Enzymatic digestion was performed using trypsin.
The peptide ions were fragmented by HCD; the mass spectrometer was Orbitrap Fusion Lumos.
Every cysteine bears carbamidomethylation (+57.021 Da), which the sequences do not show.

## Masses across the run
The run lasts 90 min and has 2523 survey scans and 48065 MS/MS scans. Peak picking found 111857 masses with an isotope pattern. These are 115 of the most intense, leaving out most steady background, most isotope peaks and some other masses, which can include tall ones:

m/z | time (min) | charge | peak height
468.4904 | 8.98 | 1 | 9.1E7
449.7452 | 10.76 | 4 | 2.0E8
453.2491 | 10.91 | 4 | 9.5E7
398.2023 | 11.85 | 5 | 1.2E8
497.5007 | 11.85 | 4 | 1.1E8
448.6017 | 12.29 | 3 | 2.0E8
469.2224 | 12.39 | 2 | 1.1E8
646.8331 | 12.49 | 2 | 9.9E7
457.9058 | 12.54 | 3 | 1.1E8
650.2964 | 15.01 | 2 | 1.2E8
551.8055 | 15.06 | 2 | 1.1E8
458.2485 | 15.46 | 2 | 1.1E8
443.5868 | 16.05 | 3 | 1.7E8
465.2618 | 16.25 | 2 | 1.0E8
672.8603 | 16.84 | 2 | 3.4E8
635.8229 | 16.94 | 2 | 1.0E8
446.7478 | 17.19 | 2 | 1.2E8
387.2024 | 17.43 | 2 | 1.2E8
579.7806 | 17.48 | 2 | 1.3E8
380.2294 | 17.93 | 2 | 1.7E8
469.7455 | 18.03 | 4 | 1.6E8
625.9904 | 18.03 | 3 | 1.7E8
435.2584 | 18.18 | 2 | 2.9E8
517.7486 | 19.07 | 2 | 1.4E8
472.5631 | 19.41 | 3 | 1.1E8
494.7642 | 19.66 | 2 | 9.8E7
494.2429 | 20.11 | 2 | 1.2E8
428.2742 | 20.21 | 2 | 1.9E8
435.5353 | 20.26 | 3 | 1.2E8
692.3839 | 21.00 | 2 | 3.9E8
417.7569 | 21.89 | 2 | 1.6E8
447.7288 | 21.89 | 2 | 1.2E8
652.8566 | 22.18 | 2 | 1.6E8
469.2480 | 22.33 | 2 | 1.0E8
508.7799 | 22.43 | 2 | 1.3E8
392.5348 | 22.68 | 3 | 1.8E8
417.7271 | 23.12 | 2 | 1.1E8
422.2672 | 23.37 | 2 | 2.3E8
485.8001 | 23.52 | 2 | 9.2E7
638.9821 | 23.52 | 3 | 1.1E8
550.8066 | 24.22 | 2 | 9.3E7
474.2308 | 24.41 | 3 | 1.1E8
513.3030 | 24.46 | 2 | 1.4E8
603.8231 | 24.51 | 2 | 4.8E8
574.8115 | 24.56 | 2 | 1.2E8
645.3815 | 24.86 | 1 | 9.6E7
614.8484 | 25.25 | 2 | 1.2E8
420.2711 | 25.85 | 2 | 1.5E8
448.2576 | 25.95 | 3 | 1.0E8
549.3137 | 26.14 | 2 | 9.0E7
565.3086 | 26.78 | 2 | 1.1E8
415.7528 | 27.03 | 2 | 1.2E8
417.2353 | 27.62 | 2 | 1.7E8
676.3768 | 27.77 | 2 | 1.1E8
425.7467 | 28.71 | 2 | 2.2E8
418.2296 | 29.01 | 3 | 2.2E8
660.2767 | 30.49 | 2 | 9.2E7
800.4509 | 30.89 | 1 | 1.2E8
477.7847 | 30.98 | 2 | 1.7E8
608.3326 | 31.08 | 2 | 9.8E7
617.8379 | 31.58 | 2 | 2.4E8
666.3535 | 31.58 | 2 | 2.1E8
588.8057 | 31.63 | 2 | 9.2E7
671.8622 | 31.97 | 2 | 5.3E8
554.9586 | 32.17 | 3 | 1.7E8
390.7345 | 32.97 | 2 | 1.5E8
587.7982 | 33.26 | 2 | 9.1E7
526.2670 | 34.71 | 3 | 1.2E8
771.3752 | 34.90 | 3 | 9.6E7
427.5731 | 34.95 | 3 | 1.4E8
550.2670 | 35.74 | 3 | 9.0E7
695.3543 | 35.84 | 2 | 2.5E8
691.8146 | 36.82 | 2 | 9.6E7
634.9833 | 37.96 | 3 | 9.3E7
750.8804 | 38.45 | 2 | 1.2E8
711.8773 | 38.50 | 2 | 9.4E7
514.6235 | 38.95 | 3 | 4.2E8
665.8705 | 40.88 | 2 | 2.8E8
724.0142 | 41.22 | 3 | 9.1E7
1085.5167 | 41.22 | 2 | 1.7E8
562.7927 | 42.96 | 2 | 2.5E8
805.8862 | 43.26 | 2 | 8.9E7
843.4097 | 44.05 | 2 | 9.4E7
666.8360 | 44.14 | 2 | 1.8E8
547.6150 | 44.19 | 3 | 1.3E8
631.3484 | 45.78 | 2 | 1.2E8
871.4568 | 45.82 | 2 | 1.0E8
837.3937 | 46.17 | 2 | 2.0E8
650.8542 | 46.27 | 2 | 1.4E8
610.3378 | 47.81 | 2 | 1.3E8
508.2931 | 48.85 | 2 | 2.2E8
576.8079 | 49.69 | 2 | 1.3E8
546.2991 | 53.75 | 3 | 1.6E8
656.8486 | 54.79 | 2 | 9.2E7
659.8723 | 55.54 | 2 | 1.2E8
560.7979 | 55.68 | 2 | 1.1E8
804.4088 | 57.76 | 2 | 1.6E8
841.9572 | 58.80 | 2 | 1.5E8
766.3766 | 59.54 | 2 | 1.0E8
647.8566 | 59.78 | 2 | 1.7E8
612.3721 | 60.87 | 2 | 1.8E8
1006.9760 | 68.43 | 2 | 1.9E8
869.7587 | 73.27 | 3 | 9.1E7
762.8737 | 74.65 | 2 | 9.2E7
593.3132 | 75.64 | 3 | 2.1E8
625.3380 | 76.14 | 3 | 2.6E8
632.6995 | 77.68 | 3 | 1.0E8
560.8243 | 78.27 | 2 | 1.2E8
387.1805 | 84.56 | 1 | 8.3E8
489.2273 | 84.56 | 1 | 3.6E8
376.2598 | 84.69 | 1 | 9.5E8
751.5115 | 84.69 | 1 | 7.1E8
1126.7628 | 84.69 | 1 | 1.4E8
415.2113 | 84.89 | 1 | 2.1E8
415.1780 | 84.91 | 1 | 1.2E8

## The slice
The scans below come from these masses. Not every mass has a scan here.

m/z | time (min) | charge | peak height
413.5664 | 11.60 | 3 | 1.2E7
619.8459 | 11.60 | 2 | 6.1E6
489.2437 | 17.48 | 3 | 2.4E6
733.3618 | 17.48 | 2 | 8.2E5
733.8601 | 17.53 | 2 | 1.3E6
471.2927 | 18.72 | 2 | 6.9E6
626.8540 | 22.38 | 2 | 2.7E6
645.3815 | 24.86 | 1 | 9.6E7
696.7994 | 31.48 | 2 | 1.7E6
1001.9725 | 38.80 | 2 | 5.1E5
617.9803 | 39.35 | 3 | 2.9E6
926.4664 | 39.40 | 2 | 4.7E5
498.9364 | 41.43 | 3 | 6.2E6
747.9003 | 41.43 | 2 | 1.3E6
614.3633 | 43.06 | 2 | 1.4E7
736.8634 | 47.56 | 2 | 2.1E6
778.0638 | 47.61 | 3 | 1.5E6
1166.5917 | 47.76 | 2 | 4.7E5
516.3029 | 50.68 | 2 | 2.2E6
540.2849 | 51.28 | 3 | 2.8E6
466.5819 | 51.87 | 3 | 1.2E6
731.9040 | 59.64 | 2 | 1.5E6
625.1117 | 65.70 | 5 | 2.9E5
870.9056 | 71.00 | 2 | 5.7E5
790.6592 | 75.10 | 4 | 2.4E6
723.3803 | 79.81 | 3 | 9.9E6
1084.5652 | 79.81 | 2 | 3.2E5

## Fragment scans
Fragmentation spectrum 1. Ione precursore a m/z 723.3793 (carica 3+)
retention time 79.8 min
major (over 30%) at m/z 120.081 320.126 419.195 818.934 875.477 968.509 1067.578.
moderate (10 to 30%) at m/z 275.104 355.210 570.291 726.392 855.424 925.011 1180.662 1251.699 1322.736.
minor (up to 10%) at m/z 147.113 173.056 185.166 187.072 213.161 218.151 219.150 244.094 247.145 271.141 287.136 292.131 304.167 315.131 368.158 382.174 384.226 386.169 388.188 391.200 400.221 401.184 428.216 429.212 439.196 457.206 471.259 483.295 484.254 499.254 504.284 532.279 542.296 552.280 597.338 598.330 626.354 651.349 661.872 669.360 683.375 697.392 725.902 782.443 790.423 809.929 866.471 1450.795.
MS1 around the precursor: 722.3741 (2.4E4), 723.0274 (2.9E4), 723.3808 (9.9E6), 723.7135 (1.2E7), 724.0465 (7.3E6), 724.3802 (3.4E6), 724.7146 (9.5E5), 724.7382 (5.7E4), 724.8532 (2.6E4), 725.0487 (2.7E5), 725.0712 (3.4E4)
First choice: DGFVIGEGAAALVLEELEHAK - almost certain
Assignments:
  320.126 b3
  120.081 immonium F
  818.934 y16 2+
  419.195 b4
  875.477 y17 2+
  968.509 y8
  1067.578 y9
  1180.662 y10
  855.424 y7
  1251.699 y11
  1322.736 y12
  925.011 y18 2+
  355.210 y3
  725.902 y14 2+
  185.166 internal-VI-CO
  391.200 a4
  484.254 y4
  315.131 internal-GEGA
  219.150 internal-FV-CO
  790.423 y15 2+
  292.131 a3
  244.094 internal-GEG
  218.151 y2
  597.338 y5
  532.279 b5
  661.872 y12 2+
  213.161 internal-VI
  173.056 b2
  271.141 internal-GAAA
  247.145 internal-FV
  504.284 a5
  1450.795 y14
  401.184 b4-H2O
  866.471 y17-H2O 2+
  304.167 internal-GFV
  187.072 internal-GE
  697.392 y13 2+
  809.929 y16-H2O 2+
  428.216 y7 2+
  626.354 y11 2+
  147.113 y1

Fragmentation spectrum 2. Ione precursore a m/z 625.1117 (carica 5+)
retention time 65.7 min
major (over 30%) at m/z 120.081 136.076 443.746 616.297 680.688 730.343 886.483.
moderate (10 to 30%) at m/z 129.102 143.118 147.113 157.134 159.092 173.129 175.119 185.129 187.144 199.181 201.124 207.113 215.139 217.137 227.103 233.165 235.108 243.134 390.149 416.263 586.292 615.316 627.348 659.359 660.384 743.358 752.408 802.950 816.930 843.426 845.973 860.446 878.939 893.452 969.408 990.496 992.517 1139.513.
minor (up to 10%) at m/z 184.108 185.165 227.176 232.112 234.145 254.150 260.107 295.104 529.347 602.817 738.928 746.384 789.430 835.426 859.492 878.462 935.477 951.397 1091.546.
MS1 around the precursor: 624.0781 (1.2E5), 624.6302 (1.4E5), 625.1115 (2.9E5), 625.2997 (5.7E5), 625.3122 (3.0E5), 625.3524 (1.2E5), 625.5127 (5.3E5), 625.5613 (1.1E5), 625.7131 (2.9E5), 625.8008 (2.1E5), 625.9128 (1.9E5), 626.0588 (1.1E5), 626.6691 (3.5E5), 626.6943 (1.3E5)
First choice: GAYRFDGDSLGILSAIHEQSSDIDRGVSR - highly likely
Assignments:
  120.081 immonium F
  680.688 y19 3+
  136.076 immonium Y
  586.292 y16 3+
  969.408 b9
  743.358 y13 2+
  878.939 y16 2+
  175.119 y1
  1139.513 b11
  951.397 b9-H2O
  835.426 y15 2+
  935.477 y17 2+
  1091.546 y10
Further peaks fit a co-eluting peptide: QMFLDYFASK (2+), giving y1 147.113, y2 234.145, b2 260.107, y5 615.316, y6 730.343, y7 843.426, y8 990.496

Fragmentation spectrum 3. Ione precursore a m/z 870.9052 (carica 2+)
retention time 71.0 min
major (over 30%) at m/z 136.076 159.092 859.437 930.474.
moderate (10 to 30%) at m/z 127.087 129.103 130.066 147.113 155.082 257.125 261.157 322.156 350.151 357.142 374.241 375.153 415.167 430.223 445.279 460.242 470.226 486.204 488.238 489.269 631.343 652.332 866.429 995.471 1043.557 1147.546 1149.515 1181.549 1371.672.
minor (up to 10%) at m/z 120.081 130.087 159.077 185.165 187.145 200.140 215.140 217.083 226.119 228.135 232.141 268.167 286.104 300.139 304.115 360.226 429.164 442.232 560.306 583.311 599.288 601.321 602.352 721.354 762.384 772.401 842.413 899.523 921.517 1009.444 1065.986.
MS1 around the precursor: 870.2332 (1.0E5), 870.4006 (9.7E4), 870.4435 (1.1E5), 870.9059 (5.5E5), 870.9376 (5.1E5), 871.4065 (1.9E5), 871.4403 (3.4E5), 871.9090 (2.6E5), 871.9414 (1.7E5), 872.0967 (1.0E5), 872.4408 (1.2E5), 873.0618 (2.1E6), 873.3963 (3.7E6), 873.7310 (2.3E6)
First choice: WYMISNSSPWDNLK - highly likely
Assignments:
  859.437 y7
  159.092 immonium W
  136.076 immonium Y
  129.103 y1-H2O
  430.223 y7 2+
  374.241 y3
  322.156 a2
  350.151 b2
  489.269 y4
  147.113 y1
  1147.546 y10
  486.204 internal-SPWD
  772.401 y6
  842.413 y7-NH3
  130.087 y1-NH3

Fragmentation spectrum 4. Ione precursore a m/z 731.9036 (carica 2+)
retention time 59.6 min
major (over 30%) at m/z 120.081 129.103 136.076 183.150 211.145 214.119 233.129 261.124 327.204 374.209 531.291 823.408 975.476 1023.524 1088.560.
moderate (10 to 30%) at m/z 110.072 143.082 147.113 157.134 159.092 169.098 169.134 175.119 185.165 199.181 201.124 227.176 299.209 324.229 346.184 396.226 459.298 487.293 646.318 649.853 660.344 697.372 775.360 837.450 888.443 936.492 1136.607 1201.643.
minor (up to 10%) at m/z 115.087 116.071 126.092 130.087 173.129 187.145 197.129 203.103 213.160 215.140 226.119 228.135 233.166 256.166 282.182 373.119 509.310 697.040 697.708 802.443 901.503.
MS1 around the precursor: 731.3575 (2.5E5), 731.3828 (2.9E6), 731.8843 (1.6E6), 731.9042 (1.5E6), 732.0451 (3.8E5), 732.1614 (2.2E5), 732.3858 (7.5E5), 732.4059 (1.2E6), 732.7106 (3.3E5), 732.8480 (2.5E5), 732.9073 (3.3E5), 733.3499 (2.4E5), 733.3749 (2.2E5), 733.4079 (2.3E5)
First choice: AAALISLYQSVGGGR - almost certain
Assignments:
  1023.524 y10
  136.076 immonium Y
  214.119 b3
  823.408 y8
  327.204 b4
  1136.607 y11
  175.119 y1
  660.344 y7
  299.209 a4
  936.492 y9
  143.082 b2
  346.184 y4
  256.166 internal-AAL
  509.310 b6-H2O
  115.087 a2

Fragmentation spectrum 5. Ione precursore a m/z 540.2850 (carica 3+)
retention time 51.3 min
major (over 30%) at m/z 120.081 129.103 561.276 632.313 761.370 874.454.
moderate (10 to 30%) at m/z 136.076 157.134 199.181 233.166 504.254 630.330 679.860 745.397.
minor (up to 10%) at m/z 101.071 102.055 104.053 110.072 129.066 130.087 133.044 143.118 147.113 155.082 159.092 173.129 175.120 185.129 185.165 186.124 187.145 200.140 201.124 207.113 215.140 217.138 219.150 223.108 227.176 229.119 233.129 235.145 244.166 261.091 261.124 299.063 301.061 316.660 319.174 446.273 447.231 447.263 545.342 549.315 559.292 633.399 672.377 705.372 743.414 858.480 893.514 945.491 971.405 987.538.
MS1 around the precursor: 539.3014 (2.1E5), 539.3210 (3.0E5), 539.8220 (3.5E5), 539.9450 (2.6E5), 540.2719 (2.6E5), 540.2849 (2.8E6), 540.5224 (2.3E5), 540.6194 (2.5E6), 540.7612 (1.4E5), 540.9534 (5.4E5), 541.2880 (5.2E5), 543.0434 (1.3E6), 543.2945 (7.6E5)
First choice: GKEMIAMLLAGGQGSR - almost certain
Assignments:
  561.276 y6
  632.313 y7
  874.454 b8
  761.370 b7
  745.397 y8
  504.254 y5
  199.181 internal-LL-CO
  157.134 internal-IA-CO
  630.330 b6
  319.174 y3
  175.120 y1
  104.053 immonium M
  185.129 internal-IA
  987.538 b9
  261.091 internal-EM
  227.176 internal-LL
  559.292 b5
  316.660 y7 2+
  186.124 b2
  102.055 immonium E
  447.231 y4
  101.071 immonium Q
  858.480 y9
  129.066 internal-AG

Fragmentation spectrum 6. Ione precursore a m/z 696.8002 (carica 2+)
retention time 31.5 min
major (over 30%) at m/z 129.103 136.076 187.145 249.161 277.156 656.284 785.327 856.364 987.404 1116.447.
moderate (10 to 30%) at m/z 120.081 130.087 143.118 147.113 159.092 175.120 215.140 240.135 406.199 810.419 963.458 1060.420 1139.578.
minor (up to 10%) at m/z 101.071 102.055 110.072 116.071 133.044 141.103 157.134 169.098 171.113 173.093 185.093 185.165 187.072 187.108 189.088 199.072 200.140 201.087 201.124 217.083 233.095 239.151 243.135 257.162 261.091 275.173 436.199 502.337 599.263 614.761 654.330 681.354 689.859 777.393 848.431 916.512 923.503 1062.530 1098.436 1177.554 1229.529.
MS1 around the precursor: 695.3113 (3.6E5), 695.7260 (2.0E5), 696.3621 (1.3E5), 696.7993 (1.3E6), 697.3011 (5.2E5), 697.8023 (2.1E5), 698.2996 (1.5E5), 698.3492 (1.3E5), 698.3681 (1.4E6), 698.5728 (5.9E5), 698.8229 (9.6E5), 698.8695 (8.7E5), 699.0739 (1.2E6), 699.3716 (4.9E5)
First choice: YLEMAEGYCTR - almost certain
Assignments:
  136.076 immonium Y
  249.161 a2
  856.364 y7
  656.284 y5
  277.156 b2
  1116.447 y9
  785.327 y6
  987.404 y8
  406.199 b3
  215.140 internal-LE-CO
  175.120 y1
  243.135 internal-LE
  436.199 y3
  233.095 internal-EM-CO
  599.263 y4
  201.087 internal-AE
  102.055 immonium E
  1098.436 y9-H2O
  173.093 internal-AE-CO
  261.091 internal-EM
  133.044 immonium C(cam)
  187.072 internal-EG
  1229.529 y10

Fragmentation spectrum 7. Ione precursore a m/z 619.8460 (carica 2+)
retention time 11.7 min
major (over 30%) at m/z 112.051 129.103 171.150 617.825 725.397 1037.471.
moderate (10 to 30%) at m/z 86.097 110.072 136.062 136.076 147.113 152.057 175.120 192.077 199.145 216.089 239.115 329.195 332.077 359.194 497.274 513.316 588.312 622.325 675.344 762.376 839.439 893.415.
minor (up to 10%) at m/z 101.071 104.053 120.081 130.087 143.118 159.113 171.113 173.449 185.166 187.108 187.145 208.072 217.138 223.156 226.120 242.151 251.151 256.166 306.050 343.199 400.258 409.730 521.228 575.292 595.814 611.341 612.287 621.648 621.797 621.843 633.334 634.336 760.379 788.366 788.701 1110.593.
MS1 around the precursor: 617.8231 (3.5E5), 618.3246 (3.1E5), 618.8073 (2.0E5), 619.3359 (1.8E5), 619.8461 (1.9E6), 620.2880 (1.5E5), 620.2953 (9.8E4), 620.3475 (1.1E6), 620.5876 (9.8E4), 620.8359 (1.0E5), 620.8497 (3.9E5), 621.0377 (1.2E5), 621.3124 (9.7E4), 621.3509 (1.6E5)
First choice: KSALNPDAPVAR - almost certain
Assignments:
  725.397 y7
  86.097 immonium L/I
  513.316 y5
  175.120 y1
  839.439 y8
  497.274 b10 2+
  400.258 b4
  1110.593 y11

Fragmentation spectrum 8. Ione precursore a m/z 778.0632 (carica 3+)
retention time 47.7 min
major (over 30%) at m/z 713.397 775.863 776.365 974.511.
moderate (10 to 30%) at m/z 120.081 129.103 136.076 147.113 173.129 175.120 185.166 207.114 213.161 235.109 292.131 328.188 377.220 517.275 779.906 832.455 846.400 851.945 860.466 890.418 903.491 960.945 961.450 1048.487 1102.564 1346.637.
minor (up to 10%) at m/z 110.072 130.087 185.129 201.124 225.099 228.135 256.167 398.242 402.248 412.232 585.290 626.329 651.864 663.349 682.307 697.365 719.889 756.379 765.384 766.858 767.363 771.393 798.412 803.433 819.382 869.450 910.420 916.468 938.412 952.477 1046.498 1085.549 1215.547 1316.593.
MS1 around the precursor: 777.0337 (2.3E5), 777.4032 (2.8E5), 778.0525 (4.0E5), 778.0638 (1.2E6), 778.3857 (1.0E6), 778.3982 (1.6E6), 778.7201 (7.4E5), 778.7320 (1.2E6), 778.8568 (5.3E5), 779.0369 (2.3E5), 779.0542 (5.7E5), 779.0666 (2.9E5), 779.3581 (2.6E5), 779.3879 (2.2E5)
First choice: LAAFGLTEPNAGTDAAGQQTTAVK - highly likely
Assignments:
  832.455 y8
  147.113 y1
  120.081 immonium F
  903.491 y9
  129.103 y1-H2O
  201.124 y4-NH3 2+
  185.129 b2
  756.379 y16-H2O 2+
  256.167 b3
  765.384 y16 2+
  130.087 y1-NH3
  803.433 b8

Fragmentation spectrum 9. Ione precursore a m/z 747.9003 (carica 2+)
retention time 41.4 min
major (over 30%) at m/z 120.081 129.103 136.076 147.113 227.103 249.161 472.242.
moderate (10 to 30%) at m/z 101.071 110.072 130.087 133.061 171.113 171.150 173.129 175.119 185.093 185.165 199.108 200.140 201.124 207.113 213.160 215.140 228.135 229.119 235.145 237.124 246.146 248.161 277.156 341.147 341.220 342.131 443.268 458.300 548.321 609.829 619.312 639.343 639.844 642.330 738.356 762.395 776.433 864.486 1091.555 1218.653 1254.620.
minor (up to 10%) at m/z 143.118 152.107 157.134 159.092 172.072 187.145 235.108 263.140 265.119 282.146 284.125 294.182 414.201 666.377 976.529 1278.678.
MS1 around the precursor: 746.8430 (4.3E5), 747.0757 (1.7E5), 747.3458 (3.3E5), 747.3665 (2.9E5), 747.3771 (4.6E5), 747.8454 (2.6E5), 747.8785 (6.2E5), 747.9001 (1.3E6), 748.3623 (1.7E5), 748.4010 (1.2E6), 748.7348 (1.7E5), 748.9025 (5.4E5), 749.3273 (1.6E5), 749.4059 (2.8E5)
First choice: YIGSNAILDKWSK - more likely than not
Assignments:
  136.076 immonium Y
  129.103 y1-H2O
  249.161 a2
  147.113 y1
  1218.653 y11
  130.087 y1-NH3
  277.156 b2
  548.321 y4
  776.433 y6
  609.829 y11 2+
  666.377 y12 2+
  159.092 immonium W

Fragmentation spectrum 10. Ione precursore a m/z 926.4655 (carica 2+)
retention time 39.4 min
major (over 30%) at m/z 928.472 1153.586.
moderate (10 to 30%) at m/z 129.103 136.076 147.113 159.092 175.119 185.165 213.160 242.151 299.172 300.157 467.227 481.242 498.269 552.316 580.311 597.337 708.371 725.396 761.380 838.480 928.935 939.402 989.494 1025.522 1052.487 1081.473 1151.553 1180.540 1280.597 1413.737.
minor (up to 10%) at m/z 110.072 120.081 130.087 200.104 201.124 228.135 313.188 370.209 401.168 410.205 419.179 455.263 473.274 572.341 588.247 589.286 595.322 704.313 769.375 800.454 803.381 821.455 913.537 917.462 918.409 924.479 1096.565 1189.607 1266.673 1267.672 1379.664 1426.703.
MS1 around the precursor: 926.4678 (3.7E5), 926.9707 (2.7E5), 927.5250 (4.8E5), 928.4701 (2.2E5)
First choice: KGTSVVEVISTCNSGWK - highly likely
Assignments:
  129.103 y1-H2O
  939.402 y8
  147.113 y1
  1052.487 y9
  1151.553 y10
  159.092 immonium W
  1280.597 y11
  1379.664 y12
  800.454 b8
  572.341 b6
  473.274 b5
  913.537 b9
  455.263 b5-H2O
  917.462 precursor-H2O 2+
  130.087 y1-NH3

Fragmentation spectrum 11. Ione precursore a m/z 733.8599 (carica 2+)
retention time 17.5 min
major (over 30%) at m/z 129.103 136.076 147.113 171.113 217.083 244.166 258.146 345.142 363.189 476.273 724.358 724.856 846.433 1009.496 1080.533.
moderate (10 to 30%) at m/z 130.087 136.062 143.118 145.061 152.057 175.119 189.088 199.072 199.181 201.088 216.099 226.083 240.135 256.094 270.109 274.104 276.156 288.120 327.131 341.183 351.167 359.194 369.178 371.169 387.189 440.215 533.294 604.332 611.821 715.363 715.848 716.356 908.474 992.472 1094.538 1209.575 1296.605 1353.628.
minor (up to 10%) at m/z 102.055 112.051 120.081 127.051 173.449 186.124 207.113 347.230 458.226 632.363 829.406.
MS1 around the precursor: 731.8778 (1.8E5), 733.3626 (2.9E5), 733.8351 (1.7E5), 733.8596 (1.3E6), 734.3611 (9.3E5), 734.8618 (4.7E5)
First choice: QDKGEFEVGETVK as its M+1 isotope - almost certain
Assignments:
  129.103 y1-H2O
  724.856 precursor-NH3 2+
  147.113 y1
  724.358 precursor-H2O 2+
  476.273 y4
  288.120 internal-GET
  130.087 y1-NH3
  533.294 y5
  387.189 internal-VGET
  1094.538 y10
  611.821 y11 2+
  270.109 internal-GET-H2O
  908.474 y8
  226.083 b2-H2O
  216.099 a2
  347.230 y3
  632.363 y6
  102.055 immonium E
  120.081 immonium F

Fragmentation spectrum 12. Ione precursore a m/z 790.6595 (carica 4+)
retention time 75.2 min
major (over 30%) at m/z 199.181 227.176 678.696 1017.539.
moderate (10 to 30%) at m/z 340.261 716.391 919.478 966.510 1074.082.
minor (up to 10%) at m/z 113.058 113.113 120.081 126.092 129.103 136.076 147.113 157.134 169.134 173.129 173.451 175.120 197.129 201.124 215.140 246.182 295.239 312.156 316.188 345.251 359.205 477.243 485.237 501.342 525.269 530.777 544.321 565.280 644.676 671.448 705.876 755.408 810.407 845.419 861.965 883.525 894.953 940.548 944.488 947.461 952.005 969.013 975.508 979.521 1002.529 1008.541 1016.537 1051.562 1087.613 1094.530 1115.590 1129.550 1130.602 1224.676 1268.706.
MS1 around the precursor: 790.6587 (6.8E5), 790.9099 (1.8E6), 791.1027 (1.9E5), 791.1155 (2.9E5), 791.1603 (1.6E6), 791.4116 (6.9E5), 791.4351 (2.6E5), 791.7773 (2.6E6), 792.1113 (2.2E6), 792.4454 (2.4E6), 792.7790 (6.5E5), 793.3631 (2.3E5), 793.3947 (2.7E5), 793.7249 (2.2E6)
First choice: QKADEASVASAAVPAYTEAIALLEASKDPSR - highly likely
Assignments:
  966.510 y18 2+
  136.076 immonium Y
  644.676 y18 3+
  359.205 y3
  1130.602 y22 2+
  1002.529 y9
  175.120 y1
  1129.550 b12
  1051.562 y20 2+
  485.237 b10-H2O 2+
  565.280 b12 2+

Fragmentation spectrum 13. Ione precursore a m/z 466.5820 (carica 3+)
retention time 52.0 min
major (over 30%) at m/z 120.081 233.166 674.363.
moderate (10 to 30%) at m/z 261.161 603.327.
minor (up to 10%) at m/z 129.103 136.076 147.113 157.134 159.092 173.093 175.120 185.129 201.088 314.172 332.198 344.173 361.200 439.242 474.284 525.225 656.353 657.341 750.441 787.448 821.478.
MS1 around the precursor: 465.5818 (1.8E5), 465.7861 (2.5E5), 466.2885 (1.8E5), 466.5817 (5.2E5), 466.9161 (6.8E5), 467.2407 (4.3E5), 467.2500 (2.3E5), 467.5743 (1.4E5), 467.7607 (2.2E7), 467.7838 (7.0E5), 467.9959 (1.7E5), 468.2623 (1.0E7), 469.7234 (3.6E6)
First choice: EALDKAYEAFLK - highly likely
Assignments:
  120.081 immonium F
  136.076 immonium Y
  129.103 y1-H2O
  147.113 y1
  314.172 b3
  201.088 b2
  173.093 a2

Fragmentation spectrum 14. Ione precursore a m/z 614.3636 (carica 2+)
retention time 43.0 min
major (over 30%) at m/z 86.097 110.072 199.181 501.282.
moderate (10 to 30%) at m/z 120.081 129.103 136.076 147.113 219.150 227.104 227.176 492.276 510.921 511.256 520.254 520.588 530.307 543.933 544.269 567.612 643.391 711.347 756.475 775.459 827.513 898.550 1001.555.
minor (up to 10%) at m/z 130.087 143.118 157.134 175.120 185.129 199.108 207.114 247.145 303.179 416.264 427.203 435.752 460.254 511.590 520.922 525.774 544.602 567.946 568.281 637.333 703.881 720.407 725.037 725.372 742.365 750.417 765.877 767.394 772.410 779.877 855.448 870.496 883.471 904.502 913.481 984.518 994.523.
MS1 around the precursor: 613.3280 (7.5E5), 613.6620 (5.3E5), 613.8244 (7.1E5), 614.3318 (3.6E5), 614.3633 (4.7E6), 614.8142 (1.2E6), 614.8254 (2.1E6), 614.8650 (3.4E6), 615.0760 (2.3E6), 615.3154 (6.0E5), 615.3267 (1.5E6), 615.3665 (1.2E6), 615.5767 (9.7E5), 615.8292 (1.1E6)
First choice: LLPETTEIAIK - highly likely
Assignments:
  501.282 y9 2+
  199.181 a2
  86.097 immonium L/I
  1001.555 y9
  775.459 y7
  129.103 y1-H2O
  492.276 y9-H2O 2+
  227.176 b2
  147.113 y1
  904.502 y8
  130.087 y1-NH3
Further peaks fit a co-eluting peptide: LGIHTDIYHANEGHAALLNLQR (4+), giving y1 175.120, y2 303.179, y3 416.264, y4 530.307, b6 637.333, y5 643.391, b7 750.417, y6 756.475, y7 827.513, y8 898.550, b8 913.481

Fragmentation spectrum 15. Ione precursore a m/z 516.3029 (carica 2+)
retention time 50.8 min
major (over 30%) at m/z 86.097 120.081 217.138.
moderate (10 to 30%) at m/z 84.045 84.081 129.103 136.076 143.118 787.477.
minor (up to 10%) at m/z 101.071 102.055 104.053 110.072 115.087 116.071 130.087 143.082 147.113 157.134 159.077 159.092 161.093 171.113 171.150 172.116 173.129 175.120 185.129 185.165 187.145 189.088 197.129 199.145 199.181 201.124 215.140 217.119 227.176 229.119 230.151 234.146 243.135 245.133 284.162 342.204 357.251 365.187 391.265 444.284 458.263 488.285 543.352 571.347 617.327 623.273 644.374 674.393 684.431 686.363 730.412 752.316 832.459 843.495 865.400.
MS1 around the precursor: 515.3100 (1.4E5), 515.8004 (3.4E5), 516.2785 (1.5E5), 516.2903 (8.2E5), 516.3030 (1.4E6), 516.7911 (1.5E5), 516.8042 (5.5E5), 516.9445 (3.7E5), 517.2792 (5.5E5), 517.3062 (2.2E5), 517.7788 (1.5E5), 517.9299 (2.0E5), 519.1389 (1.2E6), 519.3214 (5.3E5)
First choice: MIIMVSPLK - almost certain
Assignments:
  86.097 immonium L/I
  217.138 a2
  129.103 y1-H2O
  787.477 y7
  84.081 immonium K-NH3
  245.133 b2
  147.113 y1
  674.393 y6
  104.053 immonium M
  284.162 internal-VSP
  543.352 y5
  357.251 y3
  444.284 y4
  130.087 y1-NH3

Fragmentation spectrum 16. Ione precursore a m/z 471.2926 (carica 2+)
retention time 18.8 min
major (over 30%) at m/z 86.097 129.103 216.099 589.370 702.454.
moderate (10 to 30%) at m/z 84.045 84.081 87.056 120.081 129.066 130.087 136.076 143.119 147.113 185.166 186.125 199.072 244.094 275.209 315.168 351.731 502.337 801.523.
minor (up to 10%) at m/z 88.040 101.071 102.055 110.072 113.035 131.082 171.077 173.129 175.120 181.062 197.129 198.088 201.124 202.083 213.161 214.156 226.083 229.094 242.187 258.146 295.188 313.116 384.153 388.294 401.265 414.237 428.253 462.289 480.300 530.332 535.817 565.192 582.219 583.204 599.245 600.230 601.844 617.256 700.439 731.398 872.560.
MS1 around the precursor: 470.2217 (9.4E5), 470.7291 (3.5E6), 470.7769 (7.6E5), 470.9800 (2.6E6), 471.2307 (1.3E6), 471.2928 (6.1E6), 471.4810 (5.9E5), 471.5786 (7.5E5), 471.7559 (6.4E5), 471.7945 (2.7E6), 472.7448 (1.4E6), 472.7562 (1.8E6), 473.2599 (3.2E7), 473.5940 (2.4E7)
First choice: QIAVALAQK - highly likely
Assignments:
  86.097 immonium L/I
  129.103 y1-H2O
  84.045 immonium Q-NH3
  147.113 y1
  84.081 immonium K-NH3
  130.087 y1-NH3
  530.332 y5
  462.289 precursor-H2O 2+
  214.156 a2
  700.439 y7
  101.071 a1
  258.146 y2-NH3

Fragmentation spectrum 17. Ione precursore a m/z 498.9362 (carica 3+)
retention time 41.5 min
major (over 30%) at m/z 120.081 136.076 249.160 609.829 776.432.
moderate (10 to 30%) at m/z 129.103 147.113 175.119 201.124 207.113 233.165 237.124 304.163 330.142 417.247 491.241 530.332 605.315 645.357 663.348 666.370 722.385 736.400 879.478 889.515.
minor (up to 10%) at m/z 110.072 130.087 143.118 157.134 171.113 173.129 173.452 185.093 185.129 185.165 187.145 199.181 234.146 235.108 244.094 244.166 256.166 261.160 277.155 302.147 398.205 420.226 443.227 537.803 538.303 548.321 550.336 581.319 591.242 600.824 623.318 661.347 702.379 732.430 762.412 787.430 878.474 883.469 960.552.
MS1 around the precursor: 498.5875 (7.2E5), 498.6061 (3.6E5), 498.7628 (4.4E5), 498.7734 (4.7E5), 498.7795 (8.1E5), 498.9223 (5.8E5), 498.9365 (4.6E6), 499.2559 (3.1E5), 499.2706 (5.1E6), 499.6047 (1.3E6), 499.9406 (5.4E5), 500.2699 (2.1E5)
First choice: YIGSNAILDKWSK - almost certain
Assignments:
  136.076 immonium Y
  249.160 a2
  609.829 y11 2+
  776.432 y6
  129.103 y1-H2O
  889.515 y7
  330.142 internal-GSNA
  666.370 y12 2+
  147.113 y1
  663.348 y5
  157.134 internal-AI-CO
  548.321 y4
  420.226 y3
  277.155 b2
  234.146 y2
  130.087 y1-NH3
  143.118 internal-IG-CO
  171.113 internal-IG
  185.129 internal-AI
  960.552 y8
  538.303 y9 2+ M+1
  600.824 y11-H2O 2+
  581.319 y10 2+
  537.803 y9 2+

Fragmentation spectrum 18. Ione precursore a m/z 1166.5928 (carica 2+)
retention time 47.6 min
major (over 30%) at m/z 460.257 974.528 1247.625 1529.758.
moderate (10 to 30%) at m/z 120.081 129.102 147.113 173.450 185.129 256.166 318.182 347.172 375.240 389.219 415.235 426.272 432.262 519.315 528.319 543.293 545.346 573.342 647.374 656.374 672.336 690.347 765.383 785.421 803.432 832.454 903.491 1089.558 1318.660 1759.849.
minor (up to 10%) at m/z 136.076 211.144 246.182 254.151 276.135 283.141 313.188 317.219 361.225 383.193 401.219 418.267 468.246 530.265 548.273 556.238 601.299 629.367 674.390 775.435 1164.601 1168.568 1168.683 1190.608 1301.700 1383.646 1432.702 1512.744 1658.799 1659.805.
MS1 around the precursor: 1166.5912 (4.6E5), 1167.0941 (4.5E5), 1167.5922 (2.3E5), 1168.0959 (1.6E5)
Same neutral mass as scan 8, in a different charge state and at about the same time. Shared peaks include scan 8's b2, b3, b8, y1, y8, y9 and y16 2+.
First choice: LAAFGLTEPNAGTDAAGQQTTAVK - almost certain
Assignments:
  1529.758 y16
  1247.625 y13
  974.528 y10
  460.257 b5
  832.454 y8
  785.421 b8-H2O
  256.166 b3
  765.383 y16 2+
  903.491 y9
  545.346 a6
  656.374 b7-H2O
  432.262 a5
  120.081 immonium F
  185.129 b2
  803.432 b8
  573.342 b6
  647.374 y6
  129.102 y1-H2O
  519.315 y5
  147.113 y1
  1089.558 y11
  389.219 internal-AFGL
  1318.660 y14
  1759.849 y18
  318.182 internal-FGL
  347.172 internal-AAFG
  276.135 internal-AFG
  317.219 y3
  418.267 y4
  1659.805 y17 M+1
  1512.744 y16-NH3
  1190.608 y12
  674.390 b7
  1658.799 y17
  246.182 y2
  775.435 y7
  1432.702 y15
  283.141 internal-PNA
  556.238 internal-PNAGTD
  629.367 y6-H2O

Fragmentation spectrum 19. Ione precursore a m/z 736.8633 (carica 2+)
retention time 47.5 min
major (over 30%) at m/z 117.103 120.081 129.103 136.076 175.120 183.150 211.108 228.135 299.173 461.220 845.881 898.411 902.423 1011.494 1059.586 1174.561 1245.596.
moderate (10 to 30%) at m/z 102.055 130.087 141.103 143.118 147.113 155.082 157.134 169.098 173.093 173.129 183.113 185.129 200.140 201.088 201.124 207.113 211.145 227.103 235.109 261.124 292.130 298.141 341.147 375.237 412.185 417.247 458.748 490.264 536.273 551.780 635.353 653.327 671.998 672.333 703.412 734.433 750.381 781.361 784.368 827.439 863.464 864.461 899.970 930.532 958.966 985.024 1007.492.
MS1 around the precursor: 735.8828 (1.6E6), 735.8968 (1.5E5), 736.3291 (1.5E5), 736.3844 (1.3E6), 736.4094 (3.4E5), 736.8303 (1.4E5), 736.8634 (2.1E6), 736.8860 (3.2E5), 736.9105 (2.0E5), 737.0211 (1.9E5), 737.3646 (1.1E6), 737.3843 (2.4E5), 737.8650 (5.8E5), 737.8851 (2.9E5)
First choice: VQAYLNMYDVTR - almost certain
Assignments:
  228.135 b2
  1245.596 y10
  136.076 immonium Y
  898.411 y7
  299.173 b3
  1011.494 y8
  175.120 y1
  211.108 b2-NH3
  1174.561 y9
  375.237 y3
  653.327 y5
  784.368 y6
  672.333 b6-NH3
  490.264 y4
  200.140 a2

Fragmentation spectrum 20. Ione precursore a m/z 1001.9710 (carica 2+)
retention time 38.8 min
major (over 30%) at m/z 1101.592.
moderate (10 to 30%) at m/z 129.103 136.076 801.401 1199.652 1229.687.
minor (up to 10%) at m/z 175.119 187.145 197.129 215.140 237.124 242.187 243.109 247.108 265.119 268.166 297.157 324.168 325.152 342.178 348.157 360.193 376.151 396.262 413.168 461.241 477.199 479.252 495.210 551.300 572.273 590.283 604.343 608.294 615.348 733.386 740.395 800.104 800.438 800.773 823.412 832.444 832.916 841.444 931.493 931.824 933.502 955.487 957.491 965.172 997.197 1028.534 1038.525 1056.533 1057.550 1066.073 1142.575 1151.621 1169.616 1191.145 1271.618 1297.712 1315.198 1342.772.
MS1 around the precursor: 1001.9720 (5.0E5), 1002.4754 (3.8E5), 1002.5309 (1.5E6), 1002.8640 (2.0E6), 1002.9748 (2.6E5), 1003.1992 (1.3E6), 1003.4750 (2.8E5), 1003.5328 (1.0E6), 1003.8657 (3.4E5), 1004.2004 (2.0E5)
First choice: QNVSATMENAGVPAEDIEK - highly likely
Assignments:
  801.401 y7
  129.103 y1-H2O
  957.491 y9
  243.109 b2
  479.252 y9 2+
  342.178 b3
  1142.575 y11
  1028.534 y10
  1271.618 y12
  325.152 b3-NH3
  324.168 b3-H2O

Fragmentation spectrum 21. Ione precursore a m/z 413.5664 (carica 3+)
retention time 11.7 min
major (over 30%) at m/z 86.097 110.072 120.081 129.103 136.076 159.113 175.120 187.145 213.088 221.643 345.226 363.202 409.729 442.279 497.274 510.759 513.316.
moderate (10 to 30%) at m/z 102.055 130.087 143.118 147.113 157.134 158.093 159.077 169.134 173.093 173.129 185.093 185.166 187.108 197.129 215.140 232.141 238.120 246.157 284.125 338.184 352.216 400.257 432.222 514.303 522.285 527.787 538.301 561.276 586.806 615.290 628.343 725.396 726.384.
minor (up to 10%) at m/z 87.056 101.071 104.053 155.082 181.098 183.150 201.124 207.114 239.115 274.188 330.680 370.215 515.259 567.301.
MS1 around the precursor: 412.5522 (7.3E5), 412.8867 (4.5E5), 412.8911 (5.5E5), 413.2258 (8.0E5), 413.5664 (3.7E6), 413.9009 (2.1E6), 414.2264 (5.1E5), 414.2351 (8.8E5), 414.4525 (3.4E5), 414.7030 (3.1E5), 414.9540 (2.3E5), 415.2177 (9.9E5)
Same neutral mass as scan 7, at another charge and at about the same time. Recurring here: scan 7's b4, b10 2+, y1, y5 and y7.
First choice: KSALNPDAPVAR - almost certain
Assignments:
  86.097 immonium L/I
  442.279 y4
  175.120 y1
  513.316 y5
  497.274 b10 2+
  345.226 y3
  363.202 y7 2+
  221.643 y4 2+
  628.343 y6
  514.303 b5
  726.384 b7
  246.157 y2
  725.396 y7
  400.257 b4
  284.125 internal-PDA
  158.093 y1-NH3
  87.056 immonium N

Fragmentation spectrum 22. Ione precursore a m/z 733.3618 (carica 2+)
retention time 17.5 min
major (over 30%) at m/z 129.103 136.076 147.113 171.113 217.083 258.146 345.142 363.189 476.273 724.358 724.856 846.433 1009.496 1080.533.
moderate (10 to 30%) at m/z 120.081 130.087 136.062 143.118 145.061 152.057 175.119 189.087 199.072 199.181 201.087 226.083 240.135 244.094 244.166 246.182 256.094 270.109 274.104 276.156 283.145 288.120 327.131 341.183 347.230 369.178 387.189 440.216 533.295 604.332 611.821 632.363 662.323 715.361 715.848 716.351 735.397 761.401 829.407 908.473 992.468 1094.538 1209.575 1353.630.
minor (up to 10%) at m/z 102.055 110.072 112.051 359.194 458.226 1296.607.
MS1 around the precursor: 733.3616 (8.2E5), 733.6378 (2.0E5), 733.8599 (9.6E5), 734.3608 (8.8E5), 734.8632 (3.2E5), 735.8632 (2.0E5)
First choice: QDKGEFEVGETVK - almost certain
Assignments:
  724.856 precursor-NH3 2+
  129.103 y1-H2O
  147.113 y1
  724.358 precursor-H2O 2+
  476.273 y4
  130.087 y1-NH3
  288.120 internal-GET
  1094.538 y10
  533.295 y5
  908.473 y8
  611.821 y11 2+
  632.363 y6
  226.083 b2-H2O
  347.230 y3
  270.109 internal-GET-H2O
  387.189 internal-VGET
  761.401 y7
  120.081 immonium F
  246.182 y2
  244.094 b2
  102.055 immonium E

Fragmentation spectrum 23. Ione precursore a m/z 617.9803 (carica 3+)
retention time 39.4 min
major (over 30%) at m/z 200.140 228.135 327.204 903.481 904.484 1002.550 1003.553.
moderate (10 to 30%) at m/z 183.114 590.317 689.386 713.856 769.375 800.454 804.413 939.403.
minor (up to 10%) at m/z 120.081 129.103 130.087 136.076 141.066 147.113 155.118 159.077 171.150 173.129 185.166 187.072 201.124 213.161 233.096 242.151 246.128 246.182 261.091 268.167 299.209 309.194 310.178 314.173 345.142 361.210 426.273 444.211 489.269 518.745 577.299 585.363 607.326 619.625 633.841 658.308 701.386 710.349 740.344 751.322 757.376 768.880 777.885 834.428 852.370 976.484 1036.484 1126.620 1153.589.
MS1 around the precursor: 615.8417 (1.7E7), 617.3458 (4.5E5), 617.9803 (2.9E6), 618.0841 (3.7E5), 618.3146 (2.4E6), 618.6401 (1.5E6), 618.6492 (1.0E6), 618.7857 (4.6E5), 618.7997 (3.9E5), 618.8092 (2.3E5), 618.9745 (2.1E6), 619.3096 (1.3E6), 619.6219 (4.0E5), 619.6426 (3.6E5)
The same neutral mass as scan 10, in a different charge state and at about the same time. Shared peaks include that scan's b8, y1 and y8.
First choice: KGTSVVEVISTCNSGWK - highly likely
Assignments:
  228.135 b5-H2O 2+
  800.454 b8
  939.403 y8
  701.386 b7
  129.103 y1-H2O
  147.113 y1
  852.370 y7
  751.322 y6
  130.087 y1-NH3

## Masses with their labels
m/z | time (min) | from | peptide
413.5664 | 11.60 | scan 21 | KSALNPDAPVAR
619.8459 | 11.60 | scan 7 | KSALNPDAPVAR
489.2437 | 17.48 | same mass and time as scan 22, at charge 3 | QDKGEFEVGETVK
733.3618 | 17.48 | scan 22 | QDKGEFEVGETVK
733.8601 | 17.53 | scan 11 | QDKGEFEVGETVK as its M+1 isotope
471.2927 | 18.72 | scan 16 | QIAVALAQK
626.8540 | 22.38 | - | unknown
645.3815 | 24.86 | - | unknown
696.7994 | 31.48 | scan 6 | YLEMAEGYCTR
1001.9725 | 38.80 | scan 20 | QNVSATMENAGVPAEDIEK
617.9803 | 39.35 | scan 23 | KGTSVVEVISTCNSGWK
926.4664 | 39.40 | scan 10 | KGTSVVEVISTCNSGWK
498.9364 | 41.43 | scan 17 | YIGSNAILDKWSK
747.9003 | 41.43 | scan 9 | YIGSNAILDKWSK (uncertain)
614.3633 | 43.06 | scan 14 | LLPETTEIAIK
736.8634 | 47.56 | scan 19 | VQAYLNMYDVTR
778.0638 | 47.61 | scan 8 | LAAFGLTEPNAGTDAAGQQTTAVK
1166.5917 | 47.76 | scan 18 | LAAFGLTEPNAGTDAAGQQTTAVK
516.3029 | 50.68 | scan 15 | MIIMVSPLK
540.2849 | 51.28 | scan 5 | GKEMIAMLLAGGQGSR
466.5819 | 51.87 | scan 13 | EALDKAYEAFLK
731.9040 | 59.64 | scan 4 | AAALISLYQSVGGGR
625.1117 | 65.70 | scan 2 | GAYRFDGDSLGILSAIHEQSSDIDRGVSR
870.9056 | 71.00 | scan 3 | WYMISNSSPWDNLK
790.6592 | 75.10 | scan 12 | QKADEASVASAAVPAYTEAIALLEASKDPSR
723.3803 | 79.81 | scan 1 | DGFVIGEGAAALVLEELEHAK
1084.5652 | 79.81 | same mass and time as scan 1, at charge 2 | DGFVIGEGAAALVLEELEHAK